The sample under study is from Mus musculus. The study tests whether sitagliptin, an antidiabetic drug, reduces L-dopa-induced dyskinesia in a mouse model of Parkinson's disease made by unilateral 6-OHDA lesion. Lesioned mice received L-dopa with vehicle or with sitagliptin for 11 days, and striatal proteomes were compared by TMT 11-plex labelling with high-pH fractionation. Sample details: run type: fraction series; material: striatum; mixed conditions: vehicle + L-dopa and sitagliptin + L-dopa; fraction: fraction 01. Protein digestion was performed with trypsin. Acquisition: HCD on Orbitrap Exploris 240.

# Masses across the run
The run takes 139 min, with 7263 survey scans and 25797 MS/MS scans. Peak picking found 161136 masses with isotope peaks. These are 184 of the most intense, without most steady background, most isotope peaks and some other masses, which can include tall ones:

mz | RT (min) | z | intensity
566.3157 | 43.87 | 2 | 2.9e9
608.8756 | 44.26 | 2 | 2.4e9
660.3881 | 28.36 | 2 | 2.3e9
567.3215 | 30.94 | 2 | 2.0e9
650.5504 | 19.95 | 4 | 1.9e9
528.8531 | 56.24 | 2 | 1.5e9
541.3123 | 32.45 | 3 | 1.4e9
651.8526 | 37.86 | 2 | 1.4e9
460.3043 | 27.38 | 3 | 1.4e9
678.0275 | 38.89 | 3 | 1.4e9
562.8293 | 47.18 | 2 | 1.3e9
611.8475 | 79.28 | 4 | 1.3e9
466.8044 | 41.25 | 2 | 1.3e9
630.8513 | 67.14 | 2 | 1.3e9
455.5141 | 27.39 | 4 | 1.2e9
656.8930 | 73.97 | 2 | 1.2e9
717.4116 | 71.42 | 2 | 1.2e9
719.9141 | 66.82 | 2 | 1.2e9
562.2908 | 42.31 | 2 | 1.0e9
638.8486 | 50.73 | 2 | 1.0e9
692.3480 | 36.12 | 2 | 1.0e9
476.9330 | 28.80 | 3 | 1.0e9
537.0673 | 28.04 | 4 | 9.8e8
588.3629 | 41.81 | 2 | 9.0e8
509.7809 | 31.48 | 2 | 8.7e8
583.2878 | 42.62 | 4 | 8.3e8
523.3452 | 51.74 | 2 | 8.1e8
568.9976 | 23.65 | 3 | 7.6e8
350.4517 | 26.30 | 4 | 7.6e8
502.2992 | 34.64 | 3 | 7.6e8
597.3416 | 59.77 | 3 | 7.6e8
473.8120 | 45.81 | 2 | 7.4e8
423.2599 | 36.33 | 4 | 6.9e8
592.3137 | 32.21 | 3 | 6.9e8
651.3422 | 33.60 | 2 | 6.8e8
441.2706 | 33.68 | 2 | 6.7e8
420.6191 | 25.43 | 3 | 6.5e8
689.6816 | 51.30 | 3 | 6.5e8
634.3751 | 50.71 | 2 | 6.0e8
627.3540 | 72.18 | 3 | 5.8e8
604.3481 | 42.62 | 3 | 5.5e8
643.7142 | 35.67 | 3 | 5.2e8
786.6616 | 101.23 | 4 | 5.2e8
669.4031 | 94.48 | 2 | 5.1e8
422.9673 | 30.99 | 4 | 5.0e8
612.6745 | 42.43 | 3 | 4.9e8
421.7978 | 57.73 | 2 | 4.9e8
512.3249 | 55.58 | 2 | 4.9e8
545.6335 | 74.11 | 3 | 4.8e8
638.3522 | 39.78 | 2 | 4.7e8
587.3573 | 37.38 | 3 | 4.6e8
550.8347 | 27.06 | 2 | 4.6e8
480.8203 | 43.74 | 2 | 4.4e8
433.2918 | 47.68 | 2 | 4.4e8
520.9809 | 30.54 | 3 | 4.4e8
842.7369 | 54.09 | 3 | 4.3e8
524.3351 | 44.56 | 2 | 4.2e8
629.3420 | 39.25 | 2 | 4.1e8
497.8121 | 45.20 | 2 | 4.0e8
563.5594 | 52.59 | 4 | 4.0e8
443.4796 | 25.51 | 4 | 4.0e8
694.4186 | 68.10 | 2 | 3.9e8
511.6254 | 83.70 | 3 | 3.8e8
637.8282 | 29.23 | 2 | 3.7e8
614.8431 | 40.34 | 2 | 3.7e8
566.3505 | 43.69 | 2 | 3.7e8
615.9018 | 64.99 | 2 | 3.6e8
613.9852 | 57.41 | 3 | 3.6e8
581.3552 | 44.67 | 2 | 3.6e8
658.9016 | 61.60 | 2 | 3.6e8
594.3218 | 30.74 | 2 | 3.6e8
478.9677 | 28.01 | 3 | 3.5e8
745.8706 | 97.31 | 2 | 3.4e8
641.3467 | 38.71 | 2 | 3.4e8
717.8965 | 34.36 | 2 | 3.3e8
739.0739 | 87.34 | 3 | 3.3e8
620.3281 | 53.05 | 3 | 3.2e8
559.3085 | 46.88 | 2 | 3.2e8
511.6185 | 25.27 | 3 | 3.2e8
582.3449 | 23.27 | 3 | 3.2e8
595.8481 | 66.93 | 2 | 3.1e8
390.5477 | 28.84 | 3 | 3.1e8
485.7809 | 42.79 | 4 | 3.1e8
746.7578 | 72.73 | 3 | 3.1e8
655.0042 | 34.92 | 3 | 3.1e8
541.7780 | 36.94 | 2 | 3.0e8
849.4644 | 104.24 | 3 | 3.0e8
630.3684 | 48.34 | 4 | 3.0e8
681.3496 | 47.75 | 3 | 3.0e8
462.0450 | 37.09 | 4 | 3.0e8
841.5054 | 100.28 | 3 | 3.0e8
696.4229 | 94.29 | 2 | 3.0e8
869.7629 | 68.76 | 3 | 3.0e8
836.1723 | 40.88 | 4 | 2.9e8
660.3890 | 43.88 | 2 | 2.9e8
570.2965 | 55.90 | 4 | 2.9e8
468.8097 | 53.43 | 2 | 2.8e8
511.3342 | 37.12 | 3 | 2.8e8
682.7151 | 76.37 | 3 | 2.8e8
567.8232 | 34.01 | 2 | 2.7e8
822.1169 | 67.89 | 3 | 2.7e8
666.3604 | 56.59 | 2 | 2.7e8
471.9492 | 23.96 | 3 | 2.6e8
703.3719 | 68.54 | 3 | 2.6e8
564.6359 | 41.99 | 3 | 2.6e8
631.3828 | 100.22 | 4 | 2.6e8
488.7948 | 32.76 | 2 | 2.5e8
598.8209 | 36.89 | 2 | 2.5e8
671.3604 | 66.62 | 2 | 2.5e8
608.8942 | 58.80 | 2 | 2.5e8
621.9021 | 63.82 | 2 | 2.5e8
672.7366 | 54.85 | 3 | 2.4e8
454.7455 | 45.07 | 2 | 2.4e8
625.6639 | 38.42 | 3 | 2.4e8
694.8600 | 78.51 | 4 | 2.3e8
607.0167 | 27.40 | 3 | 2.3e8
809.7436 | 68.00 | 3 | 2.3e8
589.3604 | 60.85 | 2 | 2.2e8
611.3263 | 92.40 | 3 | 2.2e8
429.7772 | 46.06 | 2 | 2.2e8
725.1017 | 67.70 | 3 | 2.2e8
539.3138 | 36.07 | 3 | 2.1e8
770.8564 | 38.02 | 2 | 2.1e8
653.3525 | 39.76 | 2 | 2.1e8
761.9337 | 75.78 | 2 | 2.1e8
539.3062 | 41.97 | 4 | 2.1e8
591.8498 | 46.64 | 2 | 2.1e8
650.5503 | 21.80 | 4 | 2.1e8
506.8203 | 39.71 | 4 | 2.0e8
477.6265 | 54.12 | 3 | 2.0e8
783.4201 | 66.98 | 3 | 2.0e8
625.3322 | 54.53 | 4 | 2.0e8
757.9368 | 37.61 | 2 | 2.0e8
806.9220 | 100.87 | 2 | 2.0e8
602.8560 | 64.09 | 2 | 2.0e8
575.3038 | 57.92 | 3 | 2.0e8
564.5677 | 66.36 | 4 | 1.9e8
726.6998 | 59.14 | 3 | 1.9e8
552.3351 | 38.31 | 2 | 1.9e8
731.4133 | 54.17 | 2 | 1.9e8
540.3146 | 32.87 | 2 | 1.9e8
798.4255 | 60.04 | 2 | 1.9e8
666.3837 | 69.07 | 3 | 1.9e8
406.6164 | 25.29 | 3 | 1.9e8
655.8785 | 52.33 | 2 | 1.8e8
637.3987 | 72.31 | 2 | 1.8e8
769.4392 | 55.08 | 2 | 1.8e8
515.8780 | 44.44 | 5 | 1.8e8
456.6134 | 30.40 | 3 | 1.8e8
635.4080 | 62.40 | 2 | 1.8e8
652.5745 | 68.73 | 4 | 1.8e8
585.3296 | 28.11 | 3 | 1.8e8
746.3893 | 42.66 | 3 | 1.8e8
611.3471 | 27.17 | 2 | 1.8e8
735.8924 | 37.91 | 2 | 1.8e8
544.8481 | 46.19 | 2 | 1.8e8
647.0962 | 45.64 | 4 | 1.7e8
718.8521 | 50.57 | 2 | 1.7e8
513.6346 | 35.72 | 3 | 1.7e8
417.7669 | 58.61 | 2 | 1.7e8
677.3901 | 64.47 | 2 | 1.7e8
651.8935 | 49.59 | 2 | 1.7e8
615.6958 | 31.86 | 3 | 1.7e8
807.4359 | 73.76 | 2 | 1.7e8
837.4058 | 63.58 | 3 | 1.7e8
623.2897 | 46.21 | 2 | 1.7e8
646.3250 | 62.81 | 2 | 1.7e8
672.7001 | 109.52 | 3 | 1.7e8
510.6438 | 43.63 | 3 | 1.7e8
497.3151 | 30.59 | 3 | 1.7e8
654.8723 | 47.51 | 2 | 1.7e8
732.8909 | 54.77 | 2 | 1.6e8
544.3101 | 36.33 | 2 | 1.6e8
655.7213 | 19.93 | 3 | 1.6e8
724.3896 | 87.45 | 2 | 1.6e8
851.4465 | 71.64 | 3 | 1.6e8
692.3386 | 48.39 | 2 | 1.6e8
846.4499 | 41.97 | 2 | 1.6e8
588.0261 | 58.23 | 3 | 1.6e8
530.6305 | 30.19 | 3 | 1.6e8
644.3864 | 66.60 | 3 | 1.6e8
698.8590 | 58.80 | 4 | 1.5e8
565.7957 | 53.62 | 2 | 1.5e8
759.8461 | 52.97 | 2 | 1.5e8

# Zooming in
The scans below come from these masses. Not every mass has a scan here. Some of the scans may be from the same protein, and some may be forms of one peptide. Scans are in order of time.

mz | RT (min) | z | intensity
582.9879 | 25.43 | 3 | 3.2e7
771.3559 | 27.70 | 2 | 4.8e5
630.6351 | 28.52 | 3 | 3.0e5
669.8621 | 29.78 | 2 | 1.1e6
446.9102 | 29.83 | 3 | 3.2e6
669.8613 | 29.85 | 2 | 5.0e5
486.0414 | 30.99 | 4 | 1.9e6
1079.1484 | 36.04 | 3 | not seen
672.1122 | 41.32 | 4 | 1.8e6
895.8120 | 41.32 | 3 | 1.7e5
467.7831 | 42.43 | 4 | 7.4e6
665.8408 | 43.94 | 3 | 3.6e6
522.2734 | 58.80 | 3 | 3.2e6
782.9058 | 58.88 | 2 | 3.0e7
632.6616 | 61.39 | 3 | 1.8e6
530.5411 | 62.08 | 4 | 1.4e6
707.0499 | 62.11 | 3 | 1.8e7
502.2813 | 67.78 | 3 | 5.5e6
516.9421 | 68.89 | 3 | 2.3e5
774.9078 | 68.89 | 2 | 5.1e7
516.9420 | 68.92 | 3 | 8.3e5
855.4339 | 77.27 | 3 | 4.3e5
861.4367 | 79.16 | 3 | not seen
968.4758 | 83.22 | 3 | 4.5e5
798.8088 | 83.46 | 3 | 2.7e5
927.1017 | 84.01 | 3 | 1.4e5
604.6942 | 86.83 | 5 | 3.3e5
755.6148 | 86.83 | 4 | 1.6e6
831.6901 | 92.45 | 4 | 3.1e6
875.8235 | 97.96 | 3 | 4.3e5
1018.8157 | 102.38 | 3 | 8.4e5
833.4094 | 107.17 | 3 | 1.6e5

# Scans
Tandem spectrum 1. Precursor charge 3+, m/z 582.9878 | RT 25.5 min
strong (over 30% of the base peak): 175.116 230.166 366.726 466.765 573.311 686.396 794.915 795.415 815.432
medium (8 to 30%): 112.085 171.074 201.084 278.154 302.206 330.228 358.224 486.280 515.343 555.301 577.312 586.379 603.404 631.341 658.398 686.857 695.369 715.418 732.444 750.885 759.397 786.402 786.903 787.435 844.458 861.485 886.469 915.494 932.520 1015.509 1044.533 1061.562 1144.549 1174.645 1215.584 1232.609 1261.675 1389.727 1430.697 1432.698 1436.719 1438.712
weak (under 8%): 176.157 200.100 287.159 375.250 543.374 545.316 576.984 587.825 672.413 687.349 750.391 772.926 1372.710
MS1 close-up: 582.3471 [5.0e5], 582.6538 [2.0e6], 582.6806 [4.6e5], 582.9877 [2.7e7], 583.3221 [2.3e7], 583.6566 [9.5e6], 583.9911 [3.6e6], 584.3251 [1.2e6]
Top hit: [+229.1629]-QQSLEAEEAK[+229.1629]R
Confidence in the match: 99%
Peak labels: R-17 immonium at 112.085, y1 at 175.116, internal-EA at 201.084, cleaved tag at 230.166, y3(2+) at 302.206, a1 at 330.228, b1 at 358.224, y4(2+) at 366.726, y6(2+) at 466.765, b2 at 486.280, y2-17 at 515.343, a3 at 545.316, b3-18 at 555.301, b3 at 573.311, precursor-18(3+) at 576.984, precursor-17(3+) at 577.312, y3-17 at 586.379, y8(2+) at 587.825, y3 at 603.404, y9(2+) at 631.341, a4 at 658.398, b4 at 686.396, y10-17(2+) at 686.857, y10(2+) at 695.369, y4-17 at 715.418, y4 at 732.444, a5 at 787.435, b5 at 815.432, y5-17 at 844.458, y5 at 861.485, b6 at 886.469, y6-17 at 915.494, y6 at 932.520, b7 at 1015.509, y7-17 at 1044.533, y7 at 1061.562, b8 at 1144.549, y8 at 1174.645, b9 at 1215.584, y9 at 1261.675, y10-17 at 1372.710, y10 at 1389.727

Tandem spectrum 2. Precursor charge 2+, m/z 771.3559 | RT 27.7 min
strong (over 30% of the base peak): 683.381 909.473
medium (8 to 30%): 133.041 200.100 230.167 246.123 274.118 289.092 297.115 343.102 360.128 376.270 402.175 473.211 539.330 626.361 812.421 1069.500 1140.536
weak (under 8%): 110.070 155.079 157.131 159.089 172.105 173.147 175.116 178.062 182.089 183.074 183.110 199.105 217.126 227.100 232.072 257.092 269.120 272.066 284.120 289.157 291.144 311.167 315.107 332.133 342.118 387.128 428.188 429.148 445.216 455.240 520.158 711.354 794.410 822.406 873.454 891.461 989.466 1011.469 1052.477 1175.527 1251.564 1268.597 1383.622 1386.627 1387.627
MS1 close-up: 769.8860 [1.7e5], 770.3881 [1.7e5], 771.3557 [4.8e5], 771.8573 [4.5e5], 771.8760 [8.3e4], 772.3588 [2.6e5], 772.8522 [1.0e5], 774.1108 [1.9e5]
Top hit: LC[+57.0215]QAC[+57.0215]PEGSYK[+229.1629]
Confidence in the match: 99%
Peak labels: C(cam) immonium at 133.041, internal-QA-28 at 172.105, internal-PE-28 at 199.105, internal-QA at 200.100, internal-PE at 227.100, cleaved tag at 230.167, internal-AC[+57.0215] at 232.072, a2 at 246.123, b2 at 274.118, internal-PEG at 284.120, internal-C[+57.0215]Q at 289.092, internal-C[+57.0215]QA at 360.128, y1 at 376.270, internal-C[+57.0215]PE at 387.128, b3 at 402.175, a4 at 445.216, y6(2+) at 455.240, b4 at 473.211, internal-C[+57.0215]QAC[+57.0215] at 520.158, y2 at 539.330, y3 at 626.361, y4 at 683.381, y5-18 at 794.410, y5 at 812.421, y6-18 at 891.461, y6 at 909.473, y7-17 at 1052.477, y7 at 1069.500, y8 at 1140.536, y9-17 at 1251.564, y9 at 1268.597

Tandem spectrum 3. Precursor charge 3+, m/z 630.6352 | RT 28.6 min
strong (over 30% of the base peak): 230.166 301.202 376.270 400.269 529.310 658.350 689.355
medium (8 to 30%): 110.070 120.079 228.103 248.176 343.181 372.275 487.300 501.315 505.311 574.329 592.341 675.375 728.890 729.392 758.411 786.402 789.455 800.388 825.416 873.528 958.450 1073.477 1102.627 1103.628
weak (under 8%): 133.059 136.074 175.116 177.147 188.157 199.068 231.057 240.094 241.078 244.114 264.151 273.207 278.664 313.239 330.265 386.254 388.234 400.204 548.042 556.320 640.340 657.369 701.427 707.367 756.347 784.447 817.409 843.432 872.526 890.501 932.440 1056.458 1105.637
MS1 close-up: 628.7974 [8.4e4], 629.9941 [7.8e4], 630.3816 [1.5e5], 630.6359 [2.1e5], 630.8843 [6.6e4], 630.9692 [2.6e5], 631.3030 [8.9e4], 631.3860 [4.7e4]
Top hit: [+229.1629]-AVEEQGDDQDS[-18.0106]EK[+229.1629]
Confidence in the match: 60%
Next best: [+229.1629]-AVEEQGDDQD[-18.0106]SEK[+229.1629] (25%); something unlisted (15%)
The doubt is over which residue is modified.
Peak labels (first sequence): internal-S[-18.0106]E at 199.068, cleaved tag at 230.166, internal-DD at 231.057, a1 at 273.207, y3-18(2+) at 278.664, b1 at 301.202, a2 at 372.275, y1 at 376.270, y5-18(2+) at 400.204, b2 at 400.269, y2-18 at 487.300, a3 at 501.315, y2 at 505.311, b3 at 529.310, y3-18 at 556.320, y3 at 574.329, b4-18 at 640.340, b4 at 658.350, y4 at 689.355, a5 at 758.411, b5 at 786.402, y5-17 at 800.388, y5 at 817.409, b6-18 at 825.416, b6 at 843.432, y6 at 932.440, b7 at 958.450, b8-17 at 1056.458, b8 at 1073.477

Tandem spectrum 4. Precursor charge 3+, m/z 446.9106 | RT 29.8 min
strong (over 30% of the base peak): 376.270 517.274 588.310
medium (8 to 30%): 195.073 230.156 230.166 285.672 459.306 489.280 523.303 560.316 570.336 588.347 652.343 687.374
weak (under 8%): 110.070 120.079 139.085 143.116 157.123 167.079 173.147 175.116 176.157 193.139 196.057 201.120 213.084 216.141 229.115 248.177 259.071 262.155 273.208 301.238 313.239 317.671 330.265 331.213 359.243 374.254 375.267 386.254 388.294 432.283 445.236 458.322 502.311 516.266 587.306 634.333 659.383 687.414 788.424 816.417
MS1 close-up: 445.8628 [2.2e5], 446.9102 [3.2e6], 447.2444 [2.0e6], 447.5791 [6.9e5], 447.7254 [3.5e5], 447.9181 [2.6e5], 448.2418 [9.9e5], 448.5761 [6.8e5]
Top hit: [+229.1629]-TDAAVEM[+15.9949]K[+229.1629]
Confidence in the match: 99%
Peak labels: internal-VE-28 at 201.120, internal-VE at 229.115, y2-64(2+) at 230.156, cleaved tag at 230.166, y2(2+) at 262.155, y3-18(2+) at 317.671, b1 at 331.213, y1-17 at 359.243, y1 at 376.270, y2-64 at 459.306, a3 at 489.280, b3 at 517.274, y2 at 523.303, a4 at 560.316, b4 at 588.310, y3-64 at 588.347, y3-18 at 634.333, y3 at 652.343, a5 at 659.383, b5 at 687.374, y4-64 at 687.414, a6 at 788.424, b6 at 816.417

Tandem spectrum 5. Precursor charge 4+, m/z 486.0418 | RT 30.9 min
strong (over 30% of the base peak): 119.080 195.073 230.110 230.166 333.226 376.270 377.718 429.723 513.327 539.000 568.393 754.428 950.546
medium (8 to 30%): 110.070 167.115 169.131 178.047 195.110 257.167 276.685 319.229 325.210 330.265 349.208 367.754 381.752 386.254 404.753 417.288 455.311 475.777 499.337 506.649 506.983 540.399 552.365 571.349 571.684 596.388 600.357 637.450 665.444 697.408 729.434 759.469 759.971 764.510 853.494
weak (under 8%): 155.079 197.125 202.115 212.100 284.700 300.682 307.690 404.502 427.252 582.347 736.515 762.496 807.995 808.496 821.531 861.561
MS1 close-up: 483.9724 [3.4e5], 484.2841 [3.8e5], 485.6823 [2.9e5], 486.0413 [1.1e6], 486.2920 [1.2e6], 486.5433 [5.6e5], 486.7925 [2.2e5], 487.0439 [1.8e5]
Top hit: unknown

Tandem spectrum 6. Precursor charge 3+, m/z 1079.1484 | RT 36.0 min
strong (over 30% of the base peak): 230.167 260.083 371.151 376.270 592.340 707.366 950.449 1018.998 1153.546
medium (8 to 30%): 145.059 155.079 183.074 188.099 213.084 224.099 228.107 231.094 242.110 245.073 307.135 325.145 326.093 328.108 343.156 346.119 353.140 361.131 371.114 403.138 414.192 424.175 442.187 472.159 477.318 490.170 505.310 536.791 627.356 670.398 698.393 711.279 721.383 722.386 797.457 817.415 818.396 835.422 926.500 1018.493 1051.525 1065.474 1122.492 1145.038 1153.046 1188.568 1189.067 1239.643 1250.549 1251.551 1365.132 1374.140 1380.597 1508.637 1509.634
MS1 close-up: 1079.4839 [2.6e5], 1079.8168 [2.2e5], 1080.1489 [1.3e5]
Top hit: SGDETPGSEAPGDK[+229.1629]AVEEQGDDQDSEK[+229.1629]
Confidence in the match: 99%
Peak labels: b2 at 145.059, internal-PG at 155.079, internal-ET-18 at 213.084, internal-PGS-18 at 224.099, cleaved tag at 230.167, internal-ET at 231.094, internal-PGS at 242.110, internal-DE at 245.073, b3 at 260.083, internal-DET-18 at 328.108, internal-TPGS at 343.156, internal-DET at 346.119, b4-18 at 371.114, internal-PGSE at 371.151, y1 at 376.270, internal-GDET at 403.138, internal-PGSEA at 442.187, b5-18 at 472.159, b5 at 490.170, y2 at 505.310, y3 at 592.340, internal-PGDK[+229.1629] at 627.356, internal-PGDK[+229.1629]A at 698.393, y4 at 707.366, internal-PGDK[+229.1629]AV at 797.457, y5-18 at 817.415, y5-17 at 818.396, y5 at 835.422, y6 at 950.449, y14(2+) at 1018.493, y14(2+) isotope at 1018.998, y7 at 1065.474, y8 at 1122.492, y17(2+) at 1153.046, y18(2+) at 1188.568, y18(2+) isotope at 1189.067, y9 at 1250.549, y9 isotope at 1251.551, y22-17(2+) at 1365.132, y11 at 1508.637, y11 isotope at 1509.634

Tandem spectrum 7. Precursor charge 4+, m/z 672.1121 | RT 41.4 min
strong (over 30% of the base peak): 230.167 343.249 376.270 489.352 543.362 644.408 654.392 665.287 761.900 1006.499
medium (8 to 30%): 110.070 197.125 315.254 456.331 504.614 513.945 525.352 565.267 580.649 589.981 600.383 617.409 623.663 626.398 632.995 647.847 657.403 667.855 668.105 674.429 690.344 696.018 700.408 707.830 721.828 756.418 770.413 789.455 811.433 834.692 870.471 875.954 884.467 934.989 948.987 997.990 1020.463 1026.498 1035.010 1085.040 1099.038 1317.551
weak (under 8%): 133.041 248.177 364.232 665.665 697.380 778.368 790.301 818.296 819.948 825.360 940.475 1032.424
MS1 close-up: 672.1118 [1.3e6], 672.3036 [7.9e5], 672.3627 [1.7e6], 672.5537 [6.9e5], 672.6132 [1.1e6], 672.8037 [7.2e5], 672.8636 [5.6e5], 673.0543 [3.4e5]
Top hit: [+229.1629]-RIVENGQERVEVEEDGQLK[+229.1629]
Confidence in the match: 99%
Peak labels: cleaved tag at 230.167, b4(2+) at 364.232, y1 at 376.270, y2 at 489.352, b11(3+) at 513.945, b13(3+) at 589.981, y3-17 at 600.383, y3 at 617.409, b14(3+) at 632.995, b9-17(2+) at 647.847, y4-17 at 657.403, precursor-17(4+) at 667.855, precursor-17(4+) isotope at 668.105, y4 at 674.429, b16(3+) at 690.344, b10-17(2+) at 697.380, b11-17(2+) at 761.900, b11(2+) at 770.413, y5 at 789.455, b12-17(2+) at 811.433, b12(2+) at 819.948, b13-17(2+) at 875.954, b13(2+) at 884.467, b14-17(2+) at 940.475, b14(2+) at 948.987, b15-17(2+) at 997.990, b15(2+) at 1006.499, b16-17(2+) at 1026.498, b16(2+) at 1035.010, y17-18(2+) at 1085.040, b17(2+) at 1099.038

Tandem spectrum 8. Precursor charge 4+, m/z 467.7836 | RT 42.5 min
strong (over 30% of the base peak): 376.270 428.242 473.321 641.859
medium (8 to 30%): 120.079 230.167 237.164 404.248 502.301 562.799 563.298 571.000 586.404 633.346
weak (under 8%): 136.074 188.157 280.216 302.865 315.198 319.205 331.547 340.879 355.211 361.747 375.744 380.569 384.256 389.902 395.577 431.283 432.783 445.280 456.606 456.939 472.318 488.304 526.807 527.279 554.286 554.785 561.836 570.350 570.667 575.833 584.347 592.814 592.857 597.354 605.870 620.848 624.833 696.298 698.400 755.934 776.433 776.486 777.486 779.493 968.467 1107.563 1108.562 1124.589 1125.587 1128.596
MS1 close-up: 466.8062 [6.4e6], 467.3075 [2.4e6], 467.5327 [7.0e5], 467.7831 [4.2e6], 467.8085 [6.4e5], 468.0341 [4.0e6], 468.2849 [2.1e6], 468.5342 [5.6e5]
Top hit: [+229.1629]-K[+229.1629]YRNFDIPK[+229.1629]
Confidence in the match: 99%
Peak labels: F immonium at 120.079, Y immonium at 136.074, cleaved tag at 230.167, y2(2+) at 237.164, b3(3+) at 302.865, b4(3+) at 340.879, b2(2+) at 375.744, y1 at 376.270, b5(3+) at 389.902, b6(3+) at 428.242, b3-17(2+) at 445.280, y2 at 473.321, b4-17(2+) at 502.301, b5-17(2+) at 575.833, b5(2+) at 584.347, y3 at 586.404, b6-17(2+) at 633.346, b6(2+) at 641.859, b7(2+) at 698.400

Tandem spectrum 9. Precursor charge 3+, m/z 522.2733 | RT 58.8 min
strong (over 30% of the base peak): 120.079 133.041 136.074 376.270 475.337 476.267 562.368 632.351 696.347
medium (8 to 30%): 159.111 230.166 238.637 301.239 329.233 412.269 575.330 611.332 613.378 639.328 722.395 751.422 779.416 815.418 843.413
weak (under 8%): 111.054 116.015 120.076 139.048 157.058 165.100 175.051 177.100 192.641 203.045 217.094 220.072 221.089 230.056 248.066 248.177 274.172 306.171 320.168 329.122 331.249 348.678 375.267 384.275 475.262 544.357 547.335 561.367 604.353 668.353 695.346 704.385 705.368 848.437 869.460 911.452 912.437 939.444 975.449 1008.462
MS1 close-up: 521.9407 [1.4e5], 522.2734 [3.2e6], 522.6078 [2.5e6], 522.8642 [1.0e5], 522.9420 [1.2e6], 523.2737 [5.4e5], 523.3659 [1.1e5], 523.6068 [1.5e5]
Top hit: [+229.1629]-VM[+15.9949]YGFC[+57.0215]SVK[+229.1629]
Confidence in the match: 99%
Peak labels: F immonium at 120.079, C(cam) immonium at 133.041, Y immonium at 136.074, internal-C[+57.0215]S-28 at 220.072, internal-YG at 221.089, internal-C[+57.0215]S-18 at 230.056, cleaved tag at 230.166, internal-C[+57.0215]S at 248.066, a1 at 301.239, b1 at 329.233, y1 at 376.270, b2-64 at 412.269, y2 at 475.337, b2 at 476.267, y3-18 at 544.357, y3 at 562.368, b3-64 at 575.330, a3 at 611.332, b4-64 at 632.351, b3 at 639.328, a4 at 668.353, b4 at 696.347, y4-18 at 704.385, y4-17 at 705.368, y4 at 722.395, b5-64 at 779.416, a5 at 815.418, b5 at 843.413, y5 at 869.460, b6-64 at 939.444

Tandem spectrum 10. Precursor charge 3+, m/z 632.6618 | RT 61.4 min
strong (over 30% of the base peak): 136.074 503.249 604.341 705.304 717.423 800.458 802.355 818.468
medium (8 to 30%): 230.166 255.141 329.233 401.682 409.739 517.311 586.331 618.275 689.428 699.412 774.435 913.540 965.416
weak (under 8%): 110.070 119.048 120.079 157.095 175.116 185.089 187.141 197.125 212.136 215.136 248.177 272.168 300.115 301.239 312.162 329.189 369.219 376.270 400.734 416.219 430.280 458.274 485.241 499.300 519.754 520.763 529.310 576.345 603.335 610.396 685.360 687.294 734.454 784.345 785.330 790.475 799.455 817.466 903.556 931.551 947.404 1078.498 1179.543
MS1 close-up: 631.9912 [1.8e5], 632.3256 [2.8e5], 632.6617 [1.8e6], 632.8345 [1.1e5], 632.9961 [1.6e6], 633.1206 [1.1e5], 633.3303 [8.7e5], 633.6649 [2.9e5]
Top hit: [+229.1629]-VTSSITIYPSDSSGPR
Confidence in the match: 99%
Peak labels: Y immonium at 136.074, internal-PS-28 at 157.095, y1 at 175.116, internal-PS at 185.089, internal-IT-28 at 187.141, internal-IT-18 at 197.125, internal-IT at 215.136, cleaved tag at 230.166, y2-17 at 255.141, y2 at 272.168, internal-PSD at 300.115, a1 at 301.239, y3-17 at 312.162, y3 at 329.189, b1 at 329.233, y8(2+) at 401.682, y4 at 416.219, b2 at 430.280, y5-18 at 485.241, b3-18 at 499.300, y5 at 503.249, b3 at 517.311, a4 at 576.345, b4-18 at 586.331, b4 at 604.341, y6 at 618.275, y7-18 at 687.294, a5 at 689.428, b5-18 at 699.412, y7 at 705.304, b5 at 717.423, y8-18 at 784.345, y8-17 at 785.330, a6 at 790.475, b6-18 at 800.458, y8 at 802.355, b6 at 818.468, a7 at 903.556, b7-18 at 913.540, b7 at 931.551, y9-18 at 947.404, y9 at 965.416, y10 at 1078.498, y11 at 1179.543

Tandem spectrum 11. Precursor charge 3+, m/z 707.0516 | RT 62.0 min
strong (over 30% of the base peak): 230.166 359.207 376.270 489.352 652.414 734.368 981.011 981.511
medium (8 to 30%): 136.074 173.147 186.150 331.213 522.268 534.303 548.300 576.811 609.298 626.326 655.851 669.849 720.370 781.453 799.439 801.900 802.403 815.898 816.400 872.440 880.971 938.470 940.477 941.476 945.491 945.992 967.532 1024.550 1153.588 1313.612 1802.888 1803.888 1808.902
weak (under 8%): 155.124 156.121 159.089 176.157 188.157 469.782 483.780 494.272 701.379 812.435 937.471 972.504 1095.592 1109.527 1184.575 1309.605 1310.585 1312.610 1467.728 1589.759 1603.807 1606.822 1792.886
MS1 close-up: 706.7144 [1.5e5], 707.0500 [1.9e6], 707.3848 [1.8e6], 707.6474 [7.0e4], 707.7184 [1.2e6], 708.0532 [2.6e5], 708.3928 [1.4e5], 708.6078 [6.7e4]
Top hit: [+229.1629]-EYSK[+229.1629]EGWEYLK[+229.1629]
Confidence in the match: 99%
Peak labels: Y immonium at 136.074, W immonium at 159.089, cleaved tag at 230.166, a1 at 331.213, b1 at 359.207, y1 at 376.270, b4(2+) at 483.780, y2 at 489.352, a2 at 494.272, b2 at 522.268, b5(2+) at 548.300, b6(2+) at 576.811, b3 at 609.298, y3 at 652.414, b7(2+) at 669.849, precursor-17(3+) at 701.379, b8(2+) at 734.368, y4 at 781.453, y9(2+) at 799.439, b9(2+) at 815.898, b9(2+) isotope at 816.400, b10(2+) at 872.440, y10(2+) at 880.971, y5 at 967.532, y6 at 1024.550, b5 at 1095.592, y7 at 1153.588, b8 at 1467.728

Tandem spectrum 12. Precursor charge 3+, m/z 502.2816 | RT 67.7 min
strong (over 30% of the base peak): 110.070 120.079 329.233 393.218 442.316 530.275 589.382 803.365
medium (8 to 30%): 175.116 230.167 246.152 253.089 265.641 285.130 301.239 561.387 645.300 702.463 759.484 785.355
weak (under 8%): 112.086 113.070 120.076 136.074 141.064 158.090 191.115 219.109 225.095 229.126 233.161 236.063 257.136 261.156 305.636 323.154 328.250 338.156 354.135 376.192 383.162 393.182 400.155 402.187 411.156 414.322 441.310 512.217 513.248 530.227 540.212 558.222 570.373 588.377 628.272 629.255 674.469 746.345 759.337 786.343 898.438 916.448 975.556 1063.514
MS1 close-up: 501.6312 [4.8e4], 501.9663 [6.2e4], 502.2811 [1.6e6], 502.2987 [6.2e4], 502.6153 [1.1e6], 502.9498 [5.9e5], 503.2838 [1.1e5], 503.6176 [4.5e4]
Top hit: [+229.1629]-VLFLGTDHFAR
Confidence in the match: 99%
Peak labels: H immonium at 110.070, R-17 immonium at 112.086, F immonium at 120.079, y1-17 at 158.090, y1 at 175.116, internal-FA-28 at 191.115, internal-FA at 219.109, internal-DH-28 at 225.095, y2-17 at 229.126, cleaved tag at 230.167, internal-LF-28 at 233.161, y2 at 246.152, internal-DH at 253.089, internal-HF-28 at 257.136, internal-LF at 261.156, y4(2+) at 265.641, internal-HF at 285.130, a1 at 301.239, y5(2+) at 323.154, b1 at 329.233, internal-TDH at 354.135, y3-17 at 376.192, y7-18(2+) at 393.182, y3 at 393.218, internal-DHF at 400.155, y7(2+) at 402.187, internal-GTDH at 411.156, a2 at 414.322, b2 at 442.316, y4-17 at 513.248, y4 at 530.275, a3 at 561.387, b3 at 589.382, y5-17 at 628.272, y5 at 645.300, a4 at 674.469, b4 at 702.463, y6 at 746.345, b5 at 759.484, y7-18 at 785.355, y7-17 at 786.343, y7 at 803.365, y8-18 at 898.438, y8 at 916.448, b7 at 975.556, y9 at 1063.514

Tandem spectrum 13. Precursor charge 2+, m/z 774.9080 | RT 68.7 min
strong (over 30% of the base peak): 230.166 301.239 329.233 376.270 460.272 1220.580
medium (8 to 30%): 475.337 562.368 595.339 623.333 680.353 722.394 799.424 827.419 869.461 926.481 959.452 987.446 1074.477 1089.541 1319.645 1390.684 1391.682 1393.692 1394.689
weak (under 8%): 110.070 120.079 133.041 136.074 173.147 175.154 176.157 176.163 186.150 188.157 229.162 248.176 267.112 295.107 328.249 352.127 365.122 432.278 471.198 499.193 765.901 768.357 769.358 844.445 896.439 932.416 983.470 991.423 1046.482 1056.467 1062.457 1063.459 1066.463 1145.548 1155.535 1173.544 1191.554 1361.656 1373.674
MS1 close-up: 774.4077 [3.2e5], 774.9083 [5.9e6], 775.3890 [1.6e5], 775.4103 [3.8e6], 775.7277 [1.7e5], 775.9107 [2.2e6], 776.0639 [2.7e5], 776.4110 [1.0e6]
Relative to scan 9, this peptide measures about 16.00 Da lighter. Recurring here: scan 9's b1, y1, y2, y3, y4 and y5. Moved by the same mass: that scan's b2 to 460.272, b3 to 623.333, b4 to 680.353, b5 to 827.419.
Top hit: [+229.1629]-VMYGFC[+57.0215]SVK[+229.1629]
Confidence in the match: 99%
Peak labels: F immonium at 120.079, C(cam) immonium at 133.041, Y immonium at 136.074, cleaved tag at 230.166, internal-MY-28 at 267.112, internal-MY at 295.107, a1 at 301.239, b1 at 329.233, internal-MYG at 352.127, internal-GFC[+57.0215] at 365.122, y1 at 376.270, a2 at 432.278, b2 at 460.272, y2 at 475.337, internal-MYGF at 499.193, y3 at 562.368, a3 at 595.339, b3 at 623.333, b4 at 680.353, y4 at 722.394, precursor-18(2+) at 765.901, a5 at 799.424, b5 at 827.419, y5 at 869.461, y6 at 926.481, a6 at 959.452, b6 at 987.446, a7 at 1046.482, b7-18 at 1056.467, b7 at 1074.477, y7 at 1089.541, a8 at 1145.548, b8-18 at 1155.535, b8 at 1173.544, y8 at 1220.580

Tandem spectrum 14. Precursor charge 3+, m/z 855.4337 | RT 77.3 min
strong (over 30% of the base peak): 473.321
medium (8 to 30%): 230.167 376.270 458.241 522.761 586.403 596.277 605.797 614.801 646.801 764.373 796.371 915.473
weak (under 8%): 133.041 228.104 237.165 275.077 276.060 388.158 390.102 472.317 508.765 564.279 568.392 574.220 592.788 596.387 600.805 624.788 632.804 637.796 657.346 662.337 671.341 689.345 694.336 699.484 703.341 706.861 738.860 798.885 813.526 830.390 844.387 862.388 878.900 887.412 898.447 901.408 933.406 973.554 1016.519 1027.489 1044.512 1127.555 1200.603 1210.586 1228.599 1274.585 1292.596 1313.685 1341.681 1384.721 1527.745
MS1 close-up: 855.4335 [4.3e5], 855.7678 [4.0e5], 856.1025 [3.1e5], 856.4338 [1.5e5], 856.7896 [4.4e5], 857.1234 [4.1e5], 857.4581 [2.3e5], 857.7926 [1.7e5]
Top hit: [+229.1629]-RFLD[-18.0106]GDEM[+15.9949]TLADC[+57.0215]NLLPK[+229.1629]
Confidence in the match: 45%
Next best: [+229.1629]-RFLDGD[-18.0106]EM[+15.9949]TLADC[+57.0215]NLLPK[+229.1629] (40%); something unlisted (15%)
The doubt is over which residue is modified.
Peak labels (first sequence): C(cam) immonium at 133.041, cleaved tag at 230.167, y2(2+) at 237.165, internal-C[+57.0215]N at 275.077, internal-DC[+57.0215] at 276.060, y1 at 376.270, internal-C[+57.0215]NL at 388.158, internal-DC[+57.0215]N at 390.102, b6(2+) at 458.241, y2 at 473.321, b7(2+) at 522.761, y3-18 at 568.392, y3 at 586.403, b8(2+) at 596.277, b9-18(2+) at 637.796, b9(2+) at 646.801, b10-18(2+) at 694.336, y4 at 699.484, b10(2+) at 703.341, b11(2+) at 738.860, b12(2+) at 796.371, y5 at 813.526, b6-17 at 898.447, b6 at 915.473, b14(2+) at 933.406, y6 at 973.554, a7 at 1016.519, b7-17 at 1027.489, b7 at 1044.512, b8-64 at 1127.555, b9-64 at 1228.599, b9-18 at 1274.585, b9 at 1292.596, b10-64 at 1341.681, b12-64 at 1527.745

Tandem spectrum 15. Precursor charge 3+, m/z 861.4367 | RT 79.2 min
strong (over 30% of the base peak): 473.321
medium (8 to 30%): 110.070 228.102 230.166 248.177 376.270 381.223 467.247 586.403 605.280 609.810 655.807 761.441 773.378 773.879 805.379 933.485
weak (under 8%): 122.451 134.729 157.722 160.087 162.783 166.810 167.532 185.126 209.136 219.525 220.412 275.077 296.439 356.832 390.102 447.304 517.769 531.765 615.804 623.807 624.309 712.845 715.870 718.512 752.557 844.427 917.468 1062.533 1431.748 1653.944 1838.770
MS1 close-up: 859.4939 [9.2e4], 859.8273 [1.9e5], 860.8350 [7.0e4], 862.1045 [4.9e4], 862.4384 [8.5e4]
Top hit: [+229.1629]-RFLDGDEM[+15.9949]TLADC[+57.0215]NLLPK[+229.1629]
Confidence in the match: 99%
Peak labels: internal-LA at 185.126, cleaved tag at 230.166, internal-C[+57.0215]N at 275.077, y1 at 376.270, b4(2+) at 381.223, internal-DC[+57.0215]N at 390.102, b6(2+) at 467.247, y2 at 473.321, b7(2+) at 531.765, y3 at 586.403, b8(2+) at 605.280, b9(2+) at 655.807, b4 at 761.441, b12(2+) at 805.379, b6 at 933.485, b7 at 1062.533

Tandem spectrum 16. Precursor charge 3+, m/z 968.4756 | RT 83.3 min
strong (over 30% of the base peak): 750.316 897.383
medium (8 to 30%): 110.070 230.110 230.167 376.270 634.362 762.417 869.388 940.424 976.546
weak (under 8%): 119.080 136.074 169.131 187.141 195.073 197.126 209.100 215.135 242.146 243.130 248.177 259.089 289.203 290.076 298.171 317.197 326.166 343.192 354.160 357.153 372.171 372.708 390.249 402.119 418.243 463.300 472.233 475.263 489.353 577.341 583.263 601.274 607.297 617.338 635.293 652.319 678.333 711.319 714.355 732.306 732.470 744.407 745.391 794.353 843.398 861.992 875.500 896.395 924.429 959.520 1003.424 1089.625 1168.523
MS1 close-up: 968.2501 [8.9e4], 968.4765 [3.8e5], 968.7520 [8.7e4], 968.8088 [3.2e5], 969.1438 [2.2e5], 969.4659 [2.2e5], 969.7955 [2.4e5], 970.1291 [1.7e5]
Top hit: TQLEEIEC[+57.0215]PVLNDGDTLTIQGNSK[+229.1629]
Confidence in the match: 99%
Peak labels: b2 at 230.110, cleaved tag at 230.167, b3-17 at 326.166, b3 at 343.192, internal-LEE-18 at 354.160, internal-C[+57.0215]PV at 357.153, internal-LEE at 372.171, y5-18(2+) at 372.708, y1 at 376.270, internal-NDGD at 402.119, y2 at 463.300, b4 at 472.233, y3 at 577.341, b5-18 at 583.263, b5 at 601.274, y4-17 at 617.338, y4 at 634.362, b6 at 714.355, y5-18 at 744.407, y5-17 at 745.391, y5 at 762.417, b7 at 843.398, y6 at 875.500, y7-17 at 959.520, y7 at 976.546, b8 at 1003.424, y8 at 1089.625

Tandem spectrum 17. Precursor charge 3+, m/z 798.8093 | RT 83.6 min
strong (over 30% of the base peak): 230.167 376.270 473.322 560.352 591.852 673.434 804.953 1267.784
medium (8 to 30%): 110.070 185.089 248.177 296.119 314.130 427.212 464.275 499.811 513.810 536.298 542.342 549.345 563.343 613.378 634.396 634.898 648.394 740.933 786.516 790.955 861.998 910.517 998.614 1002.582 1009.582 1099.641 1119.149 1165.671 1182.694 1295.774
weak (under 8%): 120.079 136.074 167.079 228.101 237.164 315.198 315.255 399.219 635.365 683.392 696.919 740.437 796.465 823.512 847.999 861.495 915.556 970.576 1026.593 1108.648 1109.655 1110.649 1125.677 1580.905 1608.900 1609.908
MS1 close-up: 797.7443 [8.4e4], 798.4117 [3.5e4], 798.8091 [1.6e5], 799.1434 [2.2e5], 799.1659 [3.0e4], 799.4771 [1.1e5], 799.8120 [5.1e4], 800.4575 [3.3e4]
Top hit: [+229.1629]-INSRLNVVGIPSEIISPK[+229.1629]
Confidence in the match: 99%
Peak labels: internal-PS-18 at 167.079, internal-PS at 185.089, cleaved tag at 230.167, y2(2+) at 237.164, internal-PSE-18 at 296.119, internal-PSE at 314.130, a1 at 315.255, y1 at 376.270, internal-IPSE at 427.212, b6(2+) at 464.275, y2 at 473.322, b7(2+) at 513.810, y3-18 at 542.342, y3 at 560.352, b8(2+) at 563.343, b9(2+) at 591.852, b10(2+) at 648.394, y4 at 673.434, b4-17 at 683.392, b11(2+) at 696.919, b12(2+) at 740.437, b12(2+) isotope at 740.933, y5 at 786.516, b13(2+) at 804.953, y14(2+) at 847.999, b14(2+) at 861.495, b6-17 at 910.517, y6 at 915.556, y7 at 1002.582, b7-17 at 1009.582, y17(2+) at 1026.593, y8 at 1099.641, b8-17 at 1108.648, b8-17 isotope at 1109.655, b8-17 2nd isotope at 1110.649, b8 at 1125.677, b9-17 at 1165.671, b9 at 1182.694, a10 at 1267.784, b10 at 1295.774, a13 at 1580.905, b13 at 1608.900, b13 isotope at 1609.908

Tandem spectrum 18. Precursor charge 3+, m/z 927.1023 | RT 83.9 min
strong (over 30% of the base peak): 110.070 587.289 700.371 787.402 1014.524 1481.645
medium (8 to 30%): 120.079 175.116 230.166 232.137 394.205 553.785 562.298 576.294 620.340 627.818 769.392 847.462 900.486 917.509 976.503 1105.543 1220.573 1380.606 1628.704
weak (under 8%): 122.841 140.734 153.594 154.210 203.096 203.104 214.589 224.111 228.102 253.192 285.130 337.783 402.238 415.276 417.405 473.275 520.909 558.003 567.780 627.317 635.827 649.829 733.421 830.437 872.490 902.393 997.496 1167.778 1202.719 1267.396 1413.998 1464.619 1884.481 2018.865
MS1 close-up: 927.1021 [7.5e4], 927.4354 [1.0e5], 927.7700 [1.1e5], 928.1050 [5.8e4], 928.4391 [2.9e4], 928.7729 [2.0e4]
Top hit: [+229.1629]-QNDISINHFTC[+57.0215]DEENIFAAVGR
Confidence in the match: 99%
Peak labels: H immonium at 110.070, F immonium at 120.079, y1 at 175.116, cleaved tag at 230.166, y2 at 232.137, internal-HF at 285.130, y4 at 402.238, y5 at 473.275, b8-17(2+) at 567.780, b8(2+) at 576.294, b3 at 587.289, y6 at 620.340, b9(2+) at 649.829, b4 at 700.371, y7 at 733.421, b5-18 at 769.392, b5 at 787.402, y8-17 at 830.437, y8 at 847.462, a6 at 872.490, b6 at 900.486, b13(2+) at 902.393, y9 at 976.503, b7-17 at 997.496, b7 at 1014.524, y10 at 1105.543, y11 at 1220.573, y12 at 1380.606, y13-17 at 1464.619, y13 at 1481.645, y14 at 1628.704

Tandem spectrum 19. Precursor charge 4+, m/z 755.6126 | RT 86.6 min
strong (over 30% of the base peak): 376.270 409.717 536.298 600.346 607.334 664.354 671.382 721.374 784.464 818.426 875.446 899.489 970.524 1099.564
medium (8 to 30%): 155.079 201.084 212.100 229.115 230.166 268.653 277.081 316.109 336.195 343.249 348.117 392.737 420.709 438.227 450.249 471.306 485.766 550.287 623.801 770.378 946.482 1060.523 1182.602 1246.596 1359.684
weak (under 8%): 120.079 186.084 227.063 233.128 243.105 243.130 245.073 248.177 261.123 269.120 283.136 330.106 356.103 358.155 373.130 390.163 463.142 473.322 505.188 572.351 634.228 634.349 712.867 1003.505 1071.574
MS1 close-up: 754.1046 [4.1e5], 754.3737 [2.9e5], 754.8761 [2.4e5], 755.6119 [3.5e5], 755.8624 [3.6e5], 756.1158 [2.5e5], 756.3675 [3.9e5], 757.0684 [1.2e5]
Top hit: [+229.1629]-LQEALDAEM[+15.9949]LEDEAGVGGAGPGGAC[+57.0215]K[+229.1629]
Confidence in the match: 99%
Peak labels: internal-GP at 155.079, internal-GGA at 186.084, internal-EA at 201.084, internal-GPG at 212.100, internal-ED-18 at 227.063, internal-LD at 229.115, cleaved tag at 230.166, internal-M[+15.9949]L-28 at 233.128, internal-GGAG at 243.105, internal-LE at 243.130, internal-ED at 245.073, internal-M[+15.9949]L at 261.123, y2(2+) at 268.653, internal-GPGG at 269.120, internal-EM[+15.9949] at 277.081, internal-GAGP at 283.136, internal-DAE at 316.109, internal-AEM[+15.9949]-18 at 330.106, b1 at 343.249, internal-AEM[+15.9949] at 348.117, internal-LED at 358.155, internal-DEAG at 373.130, y1 at 376.270, internal-EM[+15.9949]L at 390.163, y6(2+) at 409.717, y7(2+) at 438.227, internal-DAEM[+15.9949] at 463.142, b2 at 471.306, internal-M[+15.9949]LED at 505.188, y2 at 536.298, a3 at 572.351, b3 at 600.346, y3 at 607.334, y4 at 664.354, b4 at 671.382, y5 at 721.374, b5 at 784.464, y6 at 818.426, y7 at 875.446, b6 at 899.489, y8 at 946.482, b7 at 970.524, y9 at 1003.505, y10 at 1060.523, a8 at 1071.574, b8 at 1099.564, b9-64 at 1182.602, b9 at 1246.596, b10 at 1359.684

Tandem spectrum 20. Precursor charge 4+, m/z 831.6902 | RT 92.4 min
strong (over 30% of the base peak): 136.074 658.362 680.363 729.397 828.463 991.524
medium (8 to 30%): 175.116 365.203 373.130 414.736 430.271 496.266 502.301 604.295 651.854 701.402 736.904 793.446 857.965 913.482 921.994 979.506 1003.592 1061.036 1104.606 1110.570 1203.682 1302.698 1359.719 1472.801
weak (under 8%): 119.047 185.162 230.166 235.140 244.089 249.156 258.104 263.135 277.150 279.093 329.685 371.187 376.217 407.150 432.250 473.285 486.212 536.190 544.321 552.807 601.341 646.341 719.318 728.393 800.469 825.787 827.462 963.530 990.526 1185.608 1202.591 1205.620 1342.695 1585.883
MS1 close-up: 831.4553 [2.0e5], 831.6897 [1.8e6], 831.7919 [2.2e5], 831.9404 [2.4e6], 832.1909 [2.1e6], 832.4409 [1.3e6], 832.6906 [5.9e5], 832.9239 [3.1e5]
Top hit: [+229.1629]-GSVAGGAVYLVYDQELLGPSDK[+229.1629]SEAALR
Confidence in the match: 99%
Peak labels: Y immonium at 136.074, y1 at 175.116, cleaved tag at 230.166, internal-VY-28 at 235.140, internal-DQ at 244.089, internal-YL-28 at 249.156, internal-QE at 258.104, internal-VY at 263.135, internal-YL at 277.150, internal-YD at 279.093, internal-QEL at 371.187, internal-DQE at 373.130, internal-VYL at 376.217, internal-YDQ at 407.150, y4 at 430.271, b3 at 473.285, internal-DQEL at 486.212, y7(2+) at 502.301, internal-YDQE at 536.190, b4 at 544.321, b5 at 601.341, y6 at 646.341, y10(2+) at 651.854, b6 at 658.362, y11(2+) at 680.363, a7 at 701.402, y12-17(2+) at 728.393, b7 at 729.397, y12(2+) at 736.904, y13(2+) at 793.446, a8 at 800.469, b8 at 828.463, y14(2+) at 857.965, y15-17(2+) at 913.482, y15(2+) at 921.994, a9 at 963.530, y16(2+) at 979.506, b9 at 991.524, y7 at 1003.592, y17(2+) at 1061.036, b10 at 1104.606, y18(2+) at 1110.570, b11 at 1203.682, y10 at 1302.698, y11-17 at 1342.695, y11 at 1359.719, y12 at 1472.801, y13 at 1585.883

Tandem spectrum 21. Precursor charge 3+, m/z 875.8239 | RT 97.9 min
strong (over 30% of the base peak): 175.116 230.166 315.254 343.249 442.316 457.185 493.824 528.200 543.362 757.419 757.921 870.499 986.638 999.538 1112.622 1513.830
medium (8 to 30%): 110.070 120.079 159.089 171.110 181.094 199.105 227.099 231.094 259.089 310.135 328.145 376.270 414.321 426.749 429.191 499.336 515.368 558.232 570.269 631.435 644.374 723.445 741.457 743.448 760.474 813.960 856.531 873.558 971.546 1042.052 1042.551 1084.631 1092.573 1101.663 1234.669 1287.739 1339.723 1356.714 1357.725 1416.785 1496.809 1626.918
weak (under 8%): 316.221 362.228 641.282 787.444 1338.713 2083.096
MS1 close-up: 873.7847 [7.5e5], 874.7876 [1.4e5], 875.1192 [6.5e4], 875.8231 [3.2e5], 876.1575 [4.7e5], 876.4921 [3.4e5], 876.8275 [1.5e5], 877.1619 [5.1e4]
Top hit: [+229.1629]-LVTPTEELPEWDIIEVK[+229.1629]R
Confidence in the match: 99%
Peak labels: W immonium at 159.089, internal-TP-28 at 171.110, y1 at 175.116, internal-TP-18 at 181.094, internal-TP at 199.105, internal-PE at 227.099, cleaved tag at 230.166, internal-TE at 231.094, internal-EE at 259.089, internal-PTE-18 at 310.135, a1 at 315.254, y3(2+) at 316.221, internal-PTE at 328.145, b1 at 343.249, a2 at 414.321, internal-TPTE at 429.191, b2 at 442.316, internal-PTEE at 457.185, y6(2+) at 493.824, a3 at 515.368, internal-PEWD at 528.200, b3 at 543.362, internal-PTEEL at 570.269, y3 at 631.435, internal-PEWDI at 641.282, y8(2+) at 644.374, b5-18 at 723.445, b5 at 741.457, y4-17 at 743.448, y10(2+) at 757.419, y10(2+) isotope at 757.921, y4 at 760.474, y11(2+) at 813.960, y5-17 at 856.531, b6 at 870.499, y5 at 873.558, a7 at 971.546, y6 at 986.638, b7 at 999.538, y15(2+) at 1042.052, y15(2+) isotope at 1042.551, y7-17 at 1084.631, y16(2+) at 1092.573, y7 at 1101.663, b8 at 1112.622, y8 at 1287.739, b10 at 1338.713, b10 isotope at 1339.723, y9 at 1416.785, y10-17 at 1496.809, y10 at 1513.830, y11 at 1626.918, y15 at 2083.096

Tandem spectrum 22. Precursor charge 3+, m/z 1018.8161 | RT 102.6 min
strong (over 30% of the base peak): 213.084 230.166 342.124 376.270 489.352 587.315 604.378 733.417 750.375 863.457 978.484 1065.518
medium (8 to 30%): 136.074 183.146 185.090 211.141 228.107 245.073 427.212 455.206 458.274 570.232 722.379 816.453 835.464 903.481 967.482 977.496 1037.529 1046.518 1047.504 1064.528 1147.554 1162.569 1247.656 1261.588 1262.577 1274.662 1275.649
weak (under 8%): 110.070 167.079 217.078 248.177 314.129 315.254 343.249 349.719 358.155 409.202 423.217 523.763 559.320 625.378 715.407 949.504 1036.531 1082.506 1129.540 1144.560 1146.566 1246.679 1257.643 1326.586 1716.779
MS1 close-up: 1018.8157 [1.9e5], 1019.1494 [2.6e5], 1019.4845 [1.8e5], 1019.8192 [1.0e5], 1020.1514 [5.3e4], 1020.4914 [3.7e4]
Top hit: [+229.1629]-LDEYLNSPLPDEIDEN[+0.9840]SM[+15.9949]EDIK[+229.1629]
Confidence in the match: 95%
Peak labels: Y immonium at 136.074, internal-SP-18 at 167.079, internal-PL-28 at 183.146, internal-SP at 185.090, internal-PL at 211.141, internal-PD at 213.084, internal-DE-28 at 217.078, cleaved tag at 230.166, internal-DE at 245.073, a1 at 315.254, internal-PDE at 342.124, b1 at 343.249, internal-DEI at 358.155, y1 at 376.270, internal-PLPD at 423.217, internal-LPDE at 455.206, b2 at 458.274, y2 at 489.352, a3 at 559.320, internal-PDEID at 570.232, b3 at 587.315, y3 at 604.378, y4-18 at 715.407, a4 at 722.379, y4 at 733.417, b4 at 750.375, y5-64 at 816.453, a5 at 835.464, b5 at 863.457, y6-64 at 903.481, a6 at 949.504, y6 at 967.482, b6 at 977.496, a7 at 1036.531, b7-18 at 1046.518, b7-17 at 1047.504, b7 at 1064.528, y7 at 1082.506, b8-17 at 1144.560, y8-64 at 1147.554, b9-17 at 1257.643, y9-64 at 1262.577, b9 at 1274.662, y13-64 at 1716.779

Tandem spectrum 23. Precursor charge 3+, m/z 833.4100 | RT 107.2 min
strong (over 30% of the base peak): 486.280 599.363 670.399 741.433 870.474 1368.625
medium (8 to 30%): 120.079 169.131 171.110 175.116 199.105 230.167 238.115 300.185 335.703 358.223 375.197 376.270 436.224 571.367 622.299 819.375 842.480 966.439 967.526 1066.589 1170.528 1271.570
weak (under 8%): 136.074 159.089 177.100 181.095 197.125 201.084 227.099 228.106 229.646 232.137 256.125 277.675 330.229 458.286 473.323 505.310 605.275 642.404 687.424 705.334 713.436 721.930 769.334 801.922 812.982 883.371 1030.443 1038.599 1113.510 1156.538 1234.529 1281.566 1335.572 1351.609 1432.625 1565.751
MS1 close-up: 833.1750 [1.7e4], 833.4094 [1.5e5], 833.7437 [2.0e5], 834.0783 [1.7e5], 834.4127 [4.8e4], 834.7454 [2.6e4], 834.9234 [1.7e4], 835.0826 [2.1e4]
Top hit: [+229.1629]-QQLAAEPVPTGFFNM[+15.9949]WGFGR
Confidence in the match: 99%
Peak labels: F immonium at 120.079, W immonium at 159.089, internal-PV-28 at 169.131, internal-PT-28 at 171.110, y1 at 175.116, internal-PT-18 at 181.095, internal-PV at 197.125, internal-PT at 199.105, internal-AE at 201.084, internal-EP at 227.099, cleaved tag at 230.167, y2 at 232.137, internal-PTG-18 at 238.115, internal-PTG at 256.125, a1 at 330.229, b1 at 358.223, y4 at 436.224, a2 at 458.286, b2 at 486.280, a3 at 571.367, b3 at 599.363, y5-17 at 605.275, y5 at 622.299, a4 at 642.404, b4 at 670.399, y6-64 at 705.334, a5 at 713.436, b5 at 741.433, y6 at 769.334, y7-64 at 819.375, a6 at 842.480, b6 at 870.474, y7 at 883.371, y8-64 at 966.439, b7 at 967.526, y8 at 1030.443, a8 at 1038.599, b8 at 1066.589, y9-64 at 1113.510, y10-64 at 1170.528, y10 at 1234.529, y11-64 at 1271.570, y11 at 1335.572, y12-64 at 1368.625, y12 at 1432.625

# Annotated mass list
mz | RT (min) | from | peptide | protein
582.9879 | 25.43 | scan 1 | [+229.1629]-QQSLEAEEAK[+229.1629]R | Dbn1
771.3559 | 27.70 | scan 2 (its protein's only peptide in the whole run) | LC[+57.0215]QAC[+57.0215]PEGSYK[+229.1629] | Ephb6 (rests on one peptide)
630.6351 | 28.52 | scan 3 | [+229.1629]-AVEEQGDDQDS[-18.0106]EK[+229.1629] (site uncertain) | Hnrnpul2
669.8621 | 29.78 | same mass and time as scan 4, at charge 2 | [+229.1629]-TDAAVEM[+15.9949]K[+229.1629] | Dbn1
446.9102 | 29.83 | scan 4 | [+229.1629]-TDAAVEM[+15.9949]K[+229.1629] | Dbn1
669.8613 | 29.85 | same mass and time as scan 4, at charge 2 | [+229.1629]-TDAAVEM[+15.9949]K[+229.1629] | Dbn1
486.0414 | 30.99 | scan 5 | unknown | -
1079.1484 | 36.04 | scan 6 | SGDETPGSEAPGDK[+229.1629]AVEEQGDDQDSEK[+229.1629] | Hnrnpul2
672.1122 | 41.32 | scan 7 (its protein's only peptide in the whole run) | [+229.1629]-RIVENGQERVEVEEDGQLK[+229.1629] | Dnajb6 (rests on one peptide)
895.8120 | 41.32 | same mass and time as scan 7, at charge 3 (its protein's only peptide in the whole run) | [+229.1629]-RIVENGQERVEVEEDGQLK[+229.1629] | Dnajb6 (rests on one peptide)
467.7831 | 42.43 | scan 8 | [+229.1629]-K[+229.1629]YRNFDIPK[+229.1629] | Clic4
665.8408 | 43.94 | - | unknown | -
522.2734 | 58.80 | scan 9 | [+229.1629]-VM[+15.9949]YGFC[+57.0215]SVK[+229.1629] | Dbn1
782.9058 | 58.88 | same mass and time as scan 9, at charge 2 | [+229.1629]-VM[+15.9949]YGFC[+57.0215]SVK[+229.1629] | Dbn1
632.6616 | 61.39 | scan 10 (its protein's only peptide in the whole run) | [+229.1629]-VTSSITIYPSDSSGPR | Luzp1 (rests on one peptide)
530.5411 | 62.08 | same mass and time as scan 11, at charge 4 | [+229.1629]-EYSK[+229.1629]EGWEYLK[+229.1629] | Micos13
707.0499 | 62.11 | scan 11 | [+229.1629]-EYSK[+229.1629]EGWEYLK[+229.1629] | Micos13
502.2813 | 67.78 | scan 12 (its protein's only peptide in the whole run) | [+229.1629]-VLFLGTDHFAR | Mtfmt (rests on one peptide)
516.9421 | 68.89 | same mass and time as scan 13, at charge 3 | [+229.1629]-VMYGFC[+57.0215]SVK[+229.1629] | Dbn1
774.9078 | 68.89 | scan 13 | [+229.1629]-VMYGFC[+57.0215]SVK[+229.1629] | Dbn1
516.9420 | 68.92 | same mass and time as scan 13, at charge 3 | [+229.1629]-VMYGFC[+57.0215]SVK[+229.1629] | Dbn1
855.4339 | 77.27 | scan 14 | [+229.1629]-RFLD[-18.0106]GDEM[+15.9949]TLADC[+57.0215]NLLPK[+229.1629] (site uncertain) | Clic4
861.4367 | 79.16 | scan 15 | [+229.1629]-RFLDGDEM[+15.9949]TLADC[+57.0215]NLLPK[+229.1629] | Clic4
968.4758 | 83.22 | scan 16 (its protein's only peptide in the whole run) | TQLEEIEC[+57.0215]PVLNDGDTLTIQGNSK[+229.1629] | Aftph (rests on one peptide)
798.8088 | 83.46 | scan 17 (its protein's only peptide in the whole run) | [+229.1629]-INSRLNVVGIPSEIISPK[+229.1629] | Pdpr (rests on one peptide)
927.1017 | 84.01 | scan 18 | [+229.1629]-QNDISINHFTC[+57.0215]DEENIFAAVGR | Wdr41
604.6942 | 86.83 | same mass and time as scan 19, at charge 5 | [+229.1629]-LQEALDAEM[+15.9949]LEDEAGVGGAGPGGAC[+57.0215]K[+229.1629] | Hnrnpul2
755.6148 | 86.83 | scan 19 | [+229.1629]-LQEALDAEM[+15.9949]LEDEAGVGGAGPGGAC[+57.0215]K[+229.1629] | Hnrnpul2
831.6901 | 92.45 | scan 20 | [+229.1629]-GSVAGGAVYLVYDQELLGPSDK[+229.1629]SEAALR | Micos13
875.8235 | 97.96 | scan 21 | [+229.1629]-LVTPTEELPEWDIIEVK[+229.1629]R | Wdr41
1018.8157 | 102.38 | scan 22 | [+229.1629]-LDEYLNSPLPDEIDEN[+0.9840]SM[+15.9949]EDIK[+229.1629] | Clic4
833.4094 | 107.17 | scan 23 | [+229.1629]-QQLAAEPVPTGFFNM[+15.9949]WGFGR | Wdr41

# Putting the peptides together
- Scans 1, 4, 9 and 13: 3 peptides of Drebrin (Dbn1, Q9QXS6). These scans cover residues 63-71, 166-173 and 239-249 of its 706 residues.
- Scans 3, 6 and 19: 3 peptides of Heterogeneous nuclear ribonucleoprotein U-like protein 2 (Hnrnpul2, Q00PI9). These scans cover residues 33-58 and 159-185 of its 745 residues.
- Scans 8, 14, 15 and 22: 3 peptides of Chloride intracellular channel protein 4 (Clic4, Q9QYB1). These scans cover residues 151-172, 177-194 and 204-212 of its 253 residues.
- Scans 11 and 20: 2 peptides of MICOS complex subunit MIC13 (Micos13, Q8R404). These scans cover residues 15-42 and 105-115 of its 119 residues.
- Scans 18, 21 and 23: 3 peptides of WD repeat-containing protein 41 (Wdr41, Q3UDP0). These scans cover residues 200-217, 281-302 and 355-374 of its 460 residues.